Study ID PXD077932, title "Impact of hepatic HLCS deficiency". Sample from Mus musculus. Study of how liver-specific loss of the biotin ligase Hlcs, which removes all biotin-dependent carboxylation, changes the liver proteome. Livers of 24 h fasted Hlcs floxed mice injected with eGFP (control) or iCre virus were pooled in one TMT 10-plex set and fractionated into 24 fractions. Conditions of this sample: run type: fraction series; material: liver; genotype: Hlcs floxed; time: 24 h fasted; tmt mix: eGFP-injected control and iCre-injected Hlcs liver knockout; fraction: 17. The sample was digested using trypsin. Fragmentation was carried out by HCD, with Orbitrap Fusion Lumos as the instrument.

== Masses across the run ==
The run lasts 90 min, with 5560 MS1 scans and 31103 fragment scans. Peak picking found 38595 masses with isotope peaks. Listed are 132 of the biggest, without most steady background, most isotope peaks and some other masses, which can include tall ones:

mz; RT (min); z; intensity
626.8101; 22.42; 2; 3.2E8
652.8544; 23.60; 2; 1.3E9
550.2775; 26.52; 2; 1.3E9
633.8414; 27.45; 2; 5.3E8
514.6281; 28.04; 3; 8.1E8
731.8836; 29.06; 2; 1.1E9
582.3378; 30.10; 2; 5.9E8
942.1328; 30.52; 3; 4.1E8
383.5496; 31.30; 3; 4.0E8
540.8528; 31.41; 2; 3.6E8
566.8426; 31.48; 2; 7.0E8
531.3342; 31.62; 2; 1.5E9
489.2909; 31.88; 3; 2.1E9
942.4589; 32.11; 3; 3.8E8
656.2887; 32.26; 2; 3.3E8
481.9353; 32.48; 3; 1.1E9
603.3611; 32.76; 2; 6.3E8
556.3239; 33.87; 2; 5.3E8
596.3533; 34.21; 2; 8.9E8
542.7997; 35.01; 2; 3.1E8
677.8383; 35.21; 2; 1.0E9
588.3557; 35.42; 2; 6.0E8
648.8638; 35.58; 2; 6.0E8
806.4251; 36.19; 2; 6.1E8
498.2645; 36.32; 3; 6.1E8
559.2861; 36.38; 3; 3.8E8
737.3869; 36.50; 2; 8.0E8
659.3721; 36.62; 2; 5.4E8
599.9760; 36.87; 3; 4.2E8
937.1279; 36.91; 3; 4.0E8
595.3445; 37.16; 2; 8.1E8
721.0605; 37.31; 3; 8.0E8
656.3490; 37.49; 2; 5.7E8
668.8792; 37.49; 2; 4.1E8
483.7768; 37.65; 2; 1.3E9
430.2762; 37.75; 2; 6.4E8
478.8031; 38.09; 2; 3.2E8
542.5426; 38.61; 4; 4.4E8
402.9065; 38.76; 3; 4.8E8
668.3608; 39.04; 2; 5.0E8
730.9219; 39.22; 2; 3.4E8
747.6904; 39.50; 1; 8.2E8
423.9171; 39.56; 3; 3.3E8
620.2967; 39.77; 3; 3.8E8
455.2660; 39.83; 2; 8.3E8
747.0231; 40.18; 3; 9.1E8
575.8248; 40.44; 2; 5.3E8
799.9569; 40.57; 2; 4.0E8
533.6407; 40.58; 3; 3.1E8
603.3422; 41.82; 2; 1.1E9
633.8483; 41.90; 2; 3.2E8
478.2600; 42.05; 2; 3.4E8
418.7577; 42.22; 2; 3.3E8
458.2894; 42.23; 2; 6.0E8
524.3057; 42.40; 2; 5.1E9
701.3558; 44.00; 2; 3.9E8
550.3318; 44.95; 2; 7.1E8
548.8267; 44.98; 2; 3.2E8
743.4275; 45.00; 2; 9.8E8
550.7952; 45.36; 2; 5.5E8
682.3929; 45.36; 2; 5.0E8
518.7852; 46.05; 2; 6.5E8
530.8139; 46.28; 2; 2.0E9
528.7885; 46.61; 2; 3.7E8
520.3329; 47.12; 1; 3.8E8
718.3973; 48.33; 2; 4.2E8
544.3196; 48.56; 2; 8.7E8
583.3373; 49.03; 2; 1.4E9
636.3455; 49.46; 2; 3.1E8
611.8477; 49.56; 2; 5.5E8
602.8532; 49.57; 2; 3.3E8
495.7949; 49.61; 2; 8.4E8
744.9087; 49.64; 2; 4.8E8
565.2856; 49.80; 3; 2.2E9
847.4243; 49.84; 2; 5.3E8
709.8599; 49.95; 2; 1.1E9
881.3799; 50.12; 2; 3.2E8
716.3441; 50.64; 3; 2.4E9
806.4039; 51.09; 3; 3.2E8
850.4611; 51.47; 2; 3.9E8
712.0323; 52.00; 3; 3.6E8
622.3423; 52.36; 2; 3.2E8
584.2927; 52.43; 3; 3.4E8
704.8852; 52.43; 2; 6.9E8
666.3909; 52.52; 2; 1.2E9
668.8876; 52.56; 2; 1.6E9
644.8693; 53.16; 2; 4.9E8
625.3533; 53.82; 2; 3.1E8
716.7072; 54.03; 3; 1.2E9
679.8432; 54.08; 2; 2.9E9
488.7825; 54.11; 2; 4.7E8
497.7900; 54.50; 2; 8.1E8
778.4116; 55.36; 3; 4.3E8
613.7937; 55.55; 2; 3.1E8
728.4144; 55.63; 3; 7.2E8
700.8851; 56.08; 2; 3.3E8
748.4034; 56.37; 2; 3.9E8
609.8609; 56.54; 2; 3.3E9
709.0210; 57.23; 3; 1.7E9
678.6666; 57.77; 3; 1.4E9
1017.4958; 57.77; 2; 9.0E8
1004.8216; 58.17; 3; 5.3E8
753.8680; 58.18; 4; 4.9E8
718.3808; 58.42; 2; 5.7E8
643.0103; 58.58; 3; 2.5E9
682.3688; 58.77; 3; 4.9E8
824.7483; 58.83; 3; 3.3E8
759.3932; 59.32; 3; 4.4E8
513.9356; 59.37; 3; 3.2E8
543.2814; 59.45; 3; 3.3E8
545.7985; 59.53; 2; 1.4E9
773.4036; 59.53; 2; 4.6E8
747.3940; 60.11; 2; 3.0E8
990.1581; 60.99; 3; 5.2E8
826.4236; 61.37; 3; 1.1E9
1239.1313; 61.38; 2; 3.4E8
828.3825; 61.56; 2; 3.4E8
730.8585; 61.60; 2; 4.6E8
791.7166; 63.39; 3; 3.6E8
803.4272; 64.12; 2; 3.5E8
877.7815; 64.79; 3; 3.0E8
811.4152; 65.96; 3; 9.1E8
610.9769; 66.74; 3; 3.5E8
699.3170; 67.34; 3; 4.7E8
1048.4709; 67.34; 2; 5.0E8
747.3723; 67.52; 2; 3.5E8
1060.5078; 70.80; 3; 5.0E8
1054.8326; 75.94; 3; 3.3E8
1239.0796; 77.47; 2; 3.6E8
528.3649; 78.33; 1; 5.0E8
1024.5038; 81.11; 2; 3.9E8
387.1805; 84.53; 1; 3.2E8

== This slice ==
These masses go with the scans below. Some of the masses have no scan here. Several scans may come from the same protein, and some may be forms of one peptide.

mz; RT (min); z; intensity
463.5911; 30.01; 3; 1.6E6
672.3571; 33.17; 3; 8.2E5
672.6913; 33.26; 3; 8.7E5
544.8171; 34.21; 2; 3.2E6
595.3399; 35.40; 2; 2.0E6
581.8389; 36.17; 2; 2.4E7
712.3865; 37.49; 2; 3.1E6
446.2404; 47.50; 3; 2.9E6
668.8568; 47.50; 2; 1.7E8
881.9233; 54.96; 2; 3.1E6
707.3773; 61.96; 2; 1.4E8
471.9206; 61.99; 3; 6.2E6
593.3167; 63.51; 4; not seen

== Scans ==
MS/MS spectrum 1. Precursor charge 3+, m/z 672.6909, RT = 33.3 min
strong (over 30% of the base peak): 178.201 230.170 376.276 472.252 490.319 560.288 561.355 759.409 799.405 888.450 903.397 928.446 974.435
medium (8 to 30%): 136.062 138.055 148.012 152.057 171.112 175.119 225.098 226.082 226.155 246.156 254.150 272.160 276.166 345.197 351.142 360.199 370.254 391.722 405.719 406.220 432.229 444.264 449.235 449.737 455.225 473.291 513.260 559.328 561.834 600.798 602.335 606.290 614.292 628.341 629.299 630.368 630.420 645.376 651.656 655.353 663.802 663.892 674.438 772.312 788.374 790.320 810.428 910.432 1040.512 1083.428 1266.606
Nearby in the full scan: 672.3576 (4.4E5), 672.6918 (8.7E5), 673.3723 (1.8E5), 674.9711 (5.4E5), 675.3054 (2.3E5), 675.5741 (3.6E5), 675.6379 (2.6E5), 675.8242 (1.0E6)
Fragment assignments: 376.276 is y1 +K[TMT6plex], 490.319 is y2 +N, 561.355 is y3 +A, 674.438 is y4 +L, 432.229 is b2 +[TMT6plex]-SD, 560.288 is b3 +Q, 810.428 is b5 +LH, 405.719 is b5^2, 449.235 is b6^2 +S, 614.292 is b9^2 +SNE, 473.291 is y2-NH3, 230.170 is tag ion, 406.220 is b5^2 M+1, 449.737 is b6^2 M+1
Peptide: [TMT6plex]-SDQLHSSNENLANK[TMT6plex] picked at isotope +1
Confidence in the match: 0.99
Source protein: Thyroid hormone receptor interactor 11 (Trip11, B2RY51)

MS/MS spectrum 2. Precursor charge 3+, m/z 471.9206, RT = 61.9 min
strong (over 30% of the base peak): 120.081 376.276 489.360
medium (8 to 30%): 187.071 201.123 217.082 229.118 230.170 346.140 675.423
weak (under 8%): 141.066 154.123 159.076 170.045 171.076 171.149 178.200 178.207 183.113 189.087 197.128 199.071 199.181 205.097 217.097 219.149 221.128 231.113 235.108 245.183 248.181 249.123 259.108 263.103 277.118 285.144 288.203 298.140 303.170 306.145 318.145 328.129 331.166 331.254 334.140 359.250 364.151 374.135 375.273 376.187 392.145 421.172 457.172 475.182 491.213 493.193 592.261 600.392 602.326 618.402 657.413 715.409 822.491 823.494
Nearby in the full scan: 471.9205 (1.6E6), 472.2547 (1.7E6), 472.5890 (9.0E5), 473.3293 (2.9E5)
Fragment assignments: 376.276 is y1 +K[TMT6plex], 489.360 is y2 +L, 245.183 is y2^2, 618.402 is y3 +E, 675.423 is y4 +G, 822.491 is y5 +F, 229.118 is b2 +VE, 376.187 is b3 +F, 491.213 is b4 +D, 592.261 is b5 +T, 359.250 is y1-NH3, 600.392 is y3-H2O, 657.413 is y4-H2O, 201.123 is a2, 159.076 is int GE-CO, 187.071 is int GE, 189.087 is int DT-CO, 199.071 is int DT-H2O, 205.097 is int FG, 217.082 is int DT, 221.128 is int TF-CO, 231.113 is int TF-H2O, 235.108 is int FD-CO, 249.123 is int TF, 259.108 is int EF-H2O, 263.103 is int FD, 277.118 is int EF, 306.145 is int TFG, 334.140 is int FGE, 346.140 is int FDT-H2O, 364.151 is int FDT, 374.135 is int EFD-H2O, 392.145 is int EFD, 421.172 is int DTFG, 493.193 is int EFDT, 120.081 is imm. F, 230.170 is tag ion
Peptide: VEFDTFGELK[TMT6plex]
Confidence in the match: 0.99
Source protein: Fumarate hydratase, mitochondrial (Fh, P97807)

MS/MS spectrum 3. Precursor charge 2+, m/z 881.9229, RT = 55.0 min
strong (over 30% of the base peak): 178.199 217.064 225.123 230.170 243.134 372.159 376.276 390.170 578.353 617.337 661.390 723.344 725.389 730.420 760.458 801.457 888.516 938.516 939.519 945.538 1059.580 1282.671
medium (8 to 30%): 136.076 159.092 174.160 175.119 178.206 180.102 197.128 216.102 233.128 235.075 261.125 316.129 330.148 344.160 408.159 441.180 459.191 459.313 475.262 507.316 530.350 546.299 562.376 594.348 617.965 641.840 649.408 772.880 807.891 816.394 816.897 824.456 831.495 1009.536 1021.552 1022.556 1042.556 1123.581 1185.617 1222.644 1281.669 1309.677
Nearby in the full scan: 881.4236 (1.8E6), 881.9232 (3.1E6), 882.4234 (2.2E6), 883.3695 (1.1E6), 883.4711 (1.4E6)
Fragment assignments: 376.276 is y1 +K[TMT6plex], 507.316 is y2 +M, 578.353 is y3 +A, 725.389 is y4 +M[Oxidation], 824.456 is y5 +V, 1009.536 is y8 +GGA, 1123.581 is y9 +N, 243.134 is b2 +[Acetyl]-SI, 390.170 is b3 +M[Oxidation], 661.390 is y4-CH4SO, 760.458 is y5-CH4SO, 831.495 is y6-CH4SO, 888.516 is y7-CH4SO, 945.538 is y8-CH4SO, 1059.580 is y9-CH4SO, 1222.644 is y10-CH4SO, 1309.677 is y11-CH4SO, 225.123 is b2-H2O, 372.159 is b3-H2O, 459.191 is b4-H2O, 136.076 is imm. Y, 230.170 is tag ion
Peptide: [Acetyl]-SIM[Oxidation]SYNGGAVM[Oxidation]AMK[TMT6plex]
Confidence in the match: 0.98
Source protein: Proteasome subunit beta type-3 (Psmb3, Q9R1P1)

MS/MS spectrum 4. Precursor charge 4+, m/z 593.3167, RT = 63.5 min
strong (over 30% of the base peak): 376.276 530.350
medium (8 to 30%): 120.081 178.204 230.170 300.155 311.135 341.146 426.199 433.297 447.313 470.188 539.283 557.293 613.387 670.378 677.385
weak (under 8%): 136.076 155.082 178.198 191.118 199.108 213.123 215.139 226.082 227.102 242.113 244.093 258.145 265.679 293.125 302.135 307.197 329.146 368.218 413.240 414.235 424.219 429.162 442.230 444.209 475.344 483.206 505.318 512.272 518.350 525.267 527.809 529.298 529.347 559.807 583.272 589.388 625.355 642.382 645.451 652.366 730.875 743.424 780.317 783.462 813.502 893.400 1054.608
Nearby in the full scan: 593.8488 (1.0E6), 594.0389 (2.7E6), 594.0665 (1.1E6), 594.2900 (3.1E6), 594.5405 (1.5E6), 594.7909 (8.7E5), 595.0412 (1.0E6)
Fragment assignments: 376.276 is y1 +K[TMT6plex], 433.297 is y2 +G, 530.350 is y3 +P, 265.679 is y3^2, 677.385 is y4 +M[Oxidation], 559.807 is y9^2, 258.145 is b3 +SGL, 444.209 is b5 +GE, 557.293 is b6 +L, 670.378 is b7 +I, 783.462 is b8 +L, 613.387 is y4-CH4SO, 813.502 is y6-CH4SO, 1054.608 is y9-CH4SO, 527.809 is y9-CH4SO^2, 426.199 is b5-H2O, 539.283 is b6-H2O, 652.366 is b7-H2O, 529.298 is a6, 642.382 is a7, 155.082 is int PG, 199.108 is int PE-CO, 226.082 is int EN-H2O, 227.102 is int PE, 242.113 is int PGS, 244.093 is int EN, 300.155 is int LGE, 329.146 is int PGSS, 341.146 is int PEN, 413.240 is int LGEL, 442.230 is int PGSSI, 470.188 is int PENE, 230.170 is tag ion
Peptide: SGLGELILPENEPGSSIM[Oxidation]PGK[TMT6plex]
Confidence in the match: 0.95
Source protein: Fumarate hydratase, mitochondrial (Fh, P97807)

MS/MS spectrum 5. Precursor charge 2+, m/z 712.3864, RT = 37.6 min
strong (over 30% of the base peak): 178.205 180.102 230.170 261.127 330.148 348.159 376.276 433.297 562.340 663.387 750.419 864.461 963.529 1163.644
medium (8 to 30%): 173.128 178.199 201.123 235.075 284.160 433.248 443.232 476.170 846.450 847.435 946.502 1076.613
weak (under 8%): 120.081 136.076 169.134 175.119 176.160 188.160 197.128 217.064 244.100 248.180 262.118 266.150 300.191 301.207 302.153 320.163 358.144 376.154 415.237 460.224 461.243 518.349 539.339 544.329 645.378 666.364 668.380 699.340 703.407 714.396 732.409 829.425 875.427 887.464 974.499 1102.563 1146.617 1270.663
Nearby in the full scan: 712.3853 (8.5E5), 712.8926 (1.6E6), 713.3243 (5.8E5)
Fragment assignments: 376.276 is y1 +K[TMT6plex], 433.297 is y2 +G, 562.340 is y3 +E, 663.387 is y4 +T, 750.419 is y5 +S, 864.461 is y6 +N, 963.529 is y7 +V, 1076.613 is y8 +L, 1163.644 is y9 +S, 261.127 is b2 +LM[Oxidation], 348.159 is b3 +S, 461.243 is b4 +L, 544.329 is y3-H2O, 645.378 is y4-H2O, 732.409 is y5-H2O, 846.450 is y6-H2O, 847.435 is y6-NH3, 946.502 is y7-NH3, 1146.617 is y9-NH3, 197.128 is b2-CH4SO, 284.160 is b3-CH4SO, 330.148 is b3-H2O, 443.232 is b4-H2O, 320.163 is a3, 433.248 is a4, 173.128 is int SL-CO, 201.123 is int SL, 217.064 is int M[Oxidation]S-H2O, 235.075 is int M[Oxidation]S, 300.191 is int SLV, 230.170 is tag ion
Peptide: LM[Oxidation]SLVNSTEGK[TMT6plex]
Confidence in the match: 0.99
Source protein: Thyroid hormone receptor interactor 11 (Trip11, B2RY51)

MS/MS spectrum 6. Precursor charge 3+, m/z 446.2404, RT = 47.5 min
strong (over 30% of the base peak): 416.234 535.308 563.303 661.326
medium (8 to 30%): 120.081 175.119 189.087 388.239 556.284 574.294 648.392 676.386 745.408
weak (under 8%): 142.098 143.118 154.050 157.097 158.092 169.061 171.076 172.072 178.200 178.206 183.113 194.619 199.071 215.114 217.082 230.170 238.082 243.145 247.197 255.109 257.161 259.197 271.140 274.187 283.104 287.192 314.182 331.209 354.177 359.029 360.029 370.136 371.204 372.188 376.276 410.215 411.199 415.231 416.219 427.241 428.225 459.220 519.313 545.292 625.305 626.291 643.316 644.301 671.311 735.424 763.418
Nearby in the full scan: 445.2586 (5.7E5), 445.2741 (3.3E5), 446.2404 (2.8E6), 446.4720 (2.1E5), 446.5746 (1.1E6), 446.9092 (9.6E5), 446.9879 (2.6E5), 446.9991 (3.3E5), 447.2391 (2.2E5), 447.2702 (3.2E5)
Fragment assignments: 175.119 is y1 +R, 274.187 is y2 +V, 331.209 is y3 +G, 194.619 is y4^2 +G, 574.294 is y6 +EG, 661.326 is y7 +S, 287.192 is b1 +[TMT6plex]-G, 416.234 is b2 +E, 563.303 is b3 +F, 676.386 is b4 +L, 763.418 is b5 +S, 158.092 is y1-NH3, 257.161 is y2-NH3, 314.182 is y3-NH3, 371.204 is y4-NH3, 428.225 is y5-NH3, 556.284 is y6-H2O, 643.316 is y7-H2O, 644.301 is y7-NH3, 545.292 is b3-H2O, 745.408 is b5-H2O, 259.197 is a1, 388.239 is a2, 535.308 is a3, 648.392 is a4, 735.424 is a5, 157.097 is int GV, 172.072 is int GGG, 189.087 is int SE-CO, 199.071 is int SE-H2O, 217.082 is int SE, 271.140 is int GGGV, 120.081 is imm. F, 230.170 is tag ion
Peptide: [TMT6plex]-GEFLSEGGGVR
Confidence in the match: 0.99
Source protein: Fibrinogen alpha chain (Fga, E9PV24)

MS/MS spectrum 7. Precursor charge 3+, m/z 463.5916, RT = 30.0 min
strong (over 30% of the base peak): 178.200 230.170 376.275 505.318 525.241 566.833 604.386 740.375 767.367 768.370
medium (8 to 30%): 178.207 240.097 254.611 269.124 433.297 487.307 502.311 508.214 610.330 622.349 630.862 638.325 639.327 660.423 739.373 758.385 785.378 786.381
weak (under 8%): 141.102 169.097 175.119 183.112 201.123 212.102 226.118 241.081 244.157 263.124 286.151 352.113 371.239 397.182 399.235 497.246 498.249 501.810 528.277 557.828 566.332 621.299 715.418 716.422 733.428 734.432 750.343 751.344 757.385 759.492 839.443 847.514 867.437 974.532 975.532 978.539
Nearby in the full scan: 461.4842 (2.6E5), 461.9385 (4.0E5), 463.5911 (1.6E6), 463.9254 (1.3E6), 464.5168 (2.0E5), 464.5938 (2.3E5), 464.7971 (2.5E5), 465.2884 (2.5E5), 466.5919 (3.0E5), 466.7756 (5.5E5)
Fragment assignments: 376.275 is y1 +K[TMT6plex], 505.318 is y2 +E, 604.386 is y3 +V, 733.428 is y4 +E, 501.810 is y6^2 +RL, 566.332 is y7^2 +E, 785.378 is b6, 487.307 is y2-H2O, 244.157 is y2-H2O^2, 715.418 is y4-H2O, 240.097 is b2-H2O, 241.081 is b2-NH3, 525.241 is b4-H2O, 263.124 is b4-H2O^2, 638.325 is b5-H2O, 767.367 is b6-H2O, 757.385 is a6, 286.151 is int ER, 399.235 is int ERL, 528.277 is int ERLE, 230.170 is tag ion
Peptide: EQERLEVEK[TMT6plex]
Confidence in the match: 0.99
Source protein: Thyroid hormone receptor interactor 11 (Trip11, B2RY51)

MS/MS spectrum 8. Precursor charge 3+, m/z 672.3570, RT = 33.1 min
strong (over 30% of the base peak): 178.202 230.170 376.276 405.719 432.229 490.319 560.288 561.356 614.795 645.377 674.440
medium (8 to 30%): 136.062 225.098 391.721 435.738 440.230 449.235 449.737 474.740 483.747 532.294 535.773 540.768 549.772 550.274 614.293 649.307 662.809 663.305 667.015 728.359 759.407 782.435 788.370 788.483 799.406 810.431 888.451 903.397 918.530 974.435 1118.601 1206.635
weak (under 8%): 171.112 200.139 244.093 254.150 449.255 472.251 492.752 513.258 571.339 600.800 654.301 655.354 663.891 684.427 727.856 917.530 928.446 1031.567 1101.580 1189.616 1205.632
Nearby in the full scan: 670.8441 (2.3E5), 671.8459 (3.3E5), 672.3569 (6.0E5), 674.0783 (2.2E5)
Fragment assignments: 376.276 is y1 +K[TMT6plex], 490.319 is y2 +N, 561.356 is y3 +A, 674.440 is y4 +L, 788.483 is y5 +N, 917.530 is y6 +E, 1031.567 is y7 +N, 1118.601 is y8 +S, 1205.632 is y9 +S, 432.229 is b2 +[TMT6plex]-SD, 560.288 is b3 +Q, 810.431 is b5 +LH, 405.719 is b5^2, 449.235 is b6^2 +S, 492.752 is b7^2 +S, 549.772 is b8^2 +N, 614.293 is b9^2 +E, 727.856 is b11^2 +NL, 1101.580 is y8-NH3, 440.230 is b6-H2O^2, 483.747 is b7-H2O^2, 540.768 is b8-H2O^2, 532.294 is a3, 782.435 is a5, 225.098 is int HS, 244.093 is int DQ, 230.170 is tag ion
Peptide: [TMT6plex]-SDQLHSSNENLANK[TMT6plex]
Confidence in the match: 0.99
Source protein: Thyroid hormone receptor interactor 11 (Trip11, B2RY51)

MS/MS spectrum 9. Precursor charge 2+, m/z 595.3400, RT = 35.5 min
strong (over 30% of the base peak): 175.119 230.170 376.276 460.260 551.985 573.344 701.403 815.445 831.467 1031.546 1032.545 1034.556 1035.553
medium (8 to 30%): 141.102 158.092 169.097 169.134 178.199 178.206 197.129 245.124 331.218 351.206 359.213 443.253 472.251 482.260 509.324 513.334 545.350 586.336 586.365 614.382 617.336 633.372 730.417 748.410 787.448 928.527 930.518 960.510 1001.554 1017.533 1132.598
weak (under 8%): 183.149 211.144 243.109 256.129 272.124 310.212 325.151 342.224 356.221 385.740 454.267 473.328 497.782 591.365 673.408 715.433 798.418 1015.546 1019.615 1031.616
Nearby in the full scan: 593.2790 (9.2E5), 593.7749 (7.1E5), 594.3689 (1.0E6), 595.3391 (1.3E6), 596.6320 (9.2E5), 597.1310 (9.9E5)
Fragment assignments: 175.119 is y1 +R, 617.336 is y5, 730.417 is y6 +I, 831.467 is y7 +T, 359.213 is b1 +[TMT6plex]-E, 460.260 is b2 +T, 573.344 is b3 +I, 701.403 is b4 +Q, 815.445 is b5 +N, 928.527 is b6 +L, 158.092 is y1-NH3, 245.124 is y2-NH3, 472.251 is y4-NH3, 798.418 is b5-NH3, 331.218 is a1, 545.350 is a3, 673.408 is a4, 787.448 is a5, 586.336 is parent-H2O^2, 230.170 is tag ion
Peptide: [TMT6plex]-ETIQNLSR
Confidence in the match: 0.99
Source protein: Thyroid hormone receptor interactor 11 (Trip11, B2RY51)

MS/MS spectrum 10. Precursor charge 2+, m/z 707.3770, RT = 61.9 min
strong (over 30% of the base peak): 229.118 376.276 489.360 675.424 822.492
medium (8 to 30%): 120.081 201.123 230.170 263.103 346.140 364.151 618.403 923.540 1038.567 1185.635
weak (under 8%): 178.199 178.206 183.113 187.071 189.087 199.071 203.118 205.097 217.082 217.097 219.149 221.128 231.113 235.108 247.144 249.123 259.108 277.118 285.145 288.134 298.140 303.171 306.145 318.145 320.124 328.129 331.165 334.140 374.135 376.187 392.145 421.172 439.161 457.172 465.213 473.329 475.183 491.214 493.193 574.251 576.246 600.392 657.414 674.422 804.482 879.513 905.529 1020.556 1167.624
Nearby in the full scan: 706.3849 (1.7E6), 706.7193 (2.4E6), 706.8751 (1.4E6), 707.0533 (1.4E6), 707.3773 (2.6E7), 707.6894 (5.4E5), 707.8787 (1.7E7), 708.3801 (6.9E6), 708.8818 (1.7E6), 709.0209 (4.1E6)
The same neutral mass as scan 2, at another charge and at about the same time. Recurring here: that scan's b2, b3, b4, y1, y2, y3, y4 and y5.
Fragment assignments: 376.276 is y1 +K[TMT6plex], 489.360 is y2 +L, 618.403 is y3 +E, 675.424 is y4 +G, 822.492 is y5 +F, 923.540 is y6 +T, 1038.567 is y7 +D, 1185.635 is y8 +F, 229.118 is b2 +VE, 376.187 is b3 +F, 491.214 is b4 +D, 600.392 is y3-H2O, 657.414 is y4-H2O, 804.482 is y5-H2O, 905.529 is y6-H2O, 1020.556 is y7-H2O, 1167.624 is y8-H2O, 574.251 is b5-H2O, 201.123 is a2, 187.071 is int GE, 189.087 is int DT-CO, 199.071 is int DT-H2O, 205.097 is int FG, 217.082 is int DT, 221.128 is int TF-CO, 231.113 is int TF-H2O, 235.108 is int FD-CO, 249.123 is int TF, 259.108 is int EF-H2O, 263.103 is int FD, 277.118 is int EF, 288.134 is int TFG-H2O, 306.145 is int TFG, 334.140 is int FGE, 346.140 is int FDT-H2O, 364.151 is int FDT, 374.135 is int EFD-H2O, 392.145 is int EFD, 421.172 is int DTFG, 493.193 is int EFDT, 120.081 is imm. F, 230.170 is tag ion
Peptide: VEFDTFGELK[TMT6plex]
Confidence in the match: 0.99
Source protein: Fumarate hydratase, mitochondrial (Fh, P97807)

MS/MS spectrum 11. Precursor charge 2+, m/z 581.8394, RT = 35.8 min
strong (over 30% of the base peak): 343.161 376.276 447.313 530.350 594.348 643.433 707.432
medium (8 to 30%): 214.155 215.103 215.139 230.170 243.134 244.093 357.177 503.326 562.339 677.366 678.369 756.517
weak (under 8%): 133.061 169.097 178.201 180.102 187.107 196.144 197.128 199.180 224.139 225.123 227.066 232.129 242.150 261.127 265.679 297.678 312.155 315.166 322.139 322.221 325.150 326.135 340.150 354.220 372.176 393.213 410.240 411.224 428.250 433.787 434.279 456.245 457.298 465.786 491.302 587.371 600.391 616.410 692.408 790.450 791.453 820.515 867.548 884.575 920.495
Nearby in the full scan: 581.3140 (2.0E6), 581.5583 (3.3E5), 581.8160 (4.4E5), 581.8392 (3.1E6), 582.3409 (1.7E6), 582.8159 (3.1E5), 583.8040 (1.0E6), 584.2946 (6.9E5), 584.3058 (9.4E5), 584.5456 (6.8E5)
Fragment assignments: no assignments
Peptide: not identified

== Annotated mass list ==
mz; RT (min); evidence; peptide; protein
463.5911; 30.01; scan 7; EQERLEVEK[TMT6plex]; Trip11
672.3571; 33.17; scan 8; [TMT6plex]-SDQLHSSNENLANK[TMT6plex]; Trip11
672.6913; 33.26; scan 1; [TMT6plex]-SDQLHSSNENLANK[TMT6plex] picked at isotope +1; Trip11
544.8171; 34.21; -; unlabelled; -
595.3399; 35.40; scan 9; [TMT6plex]-ETIQNLSR; Trip11
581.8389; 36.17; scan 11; unlabelled; -
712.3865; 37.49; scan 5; LM[Oxidation]SLVNSTEGK[TMT6plex]; Trip11
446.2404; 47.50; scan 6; [TMT6plex]-GEFLSEGGGVR; Fga
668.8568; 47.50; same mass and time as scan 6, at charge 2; [TMT6plex]-GEFLSEGGGVR; Fga
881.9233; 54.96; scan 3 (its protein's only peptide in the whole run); [Acetyl]-SIM[Oxidation]SYNGGAVM[Oxidation]AMK[TMT6plex]; Psmb3 (rests on one peptide)
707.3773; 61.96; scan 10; VEFDTFGELK[TMT6plex]; Fh
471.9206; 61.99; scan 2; VEFDTFGELK[TMT6plex]; Fh
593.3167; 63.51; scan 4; SGLGELILPENEPGSSIM[Oxidation]PGK[TMT6plex]; Fh

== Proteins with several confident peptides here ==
- Scans 1, 5, 7, 8 and 9: 4 peptides of Thyroid hormone receptor interactor 11 (Trip11, B2RY51). These scans cover residues 335-343, 1154-1161, 1417-1430 and 1765-1775 of its 1976 residues.
- Scans 2, 4 and 10: 2 peptides of Fumarate hydratase, mitochondrial (Fh, P97807). These scans cover residues 49-58 and 348-368 of its 507 residues.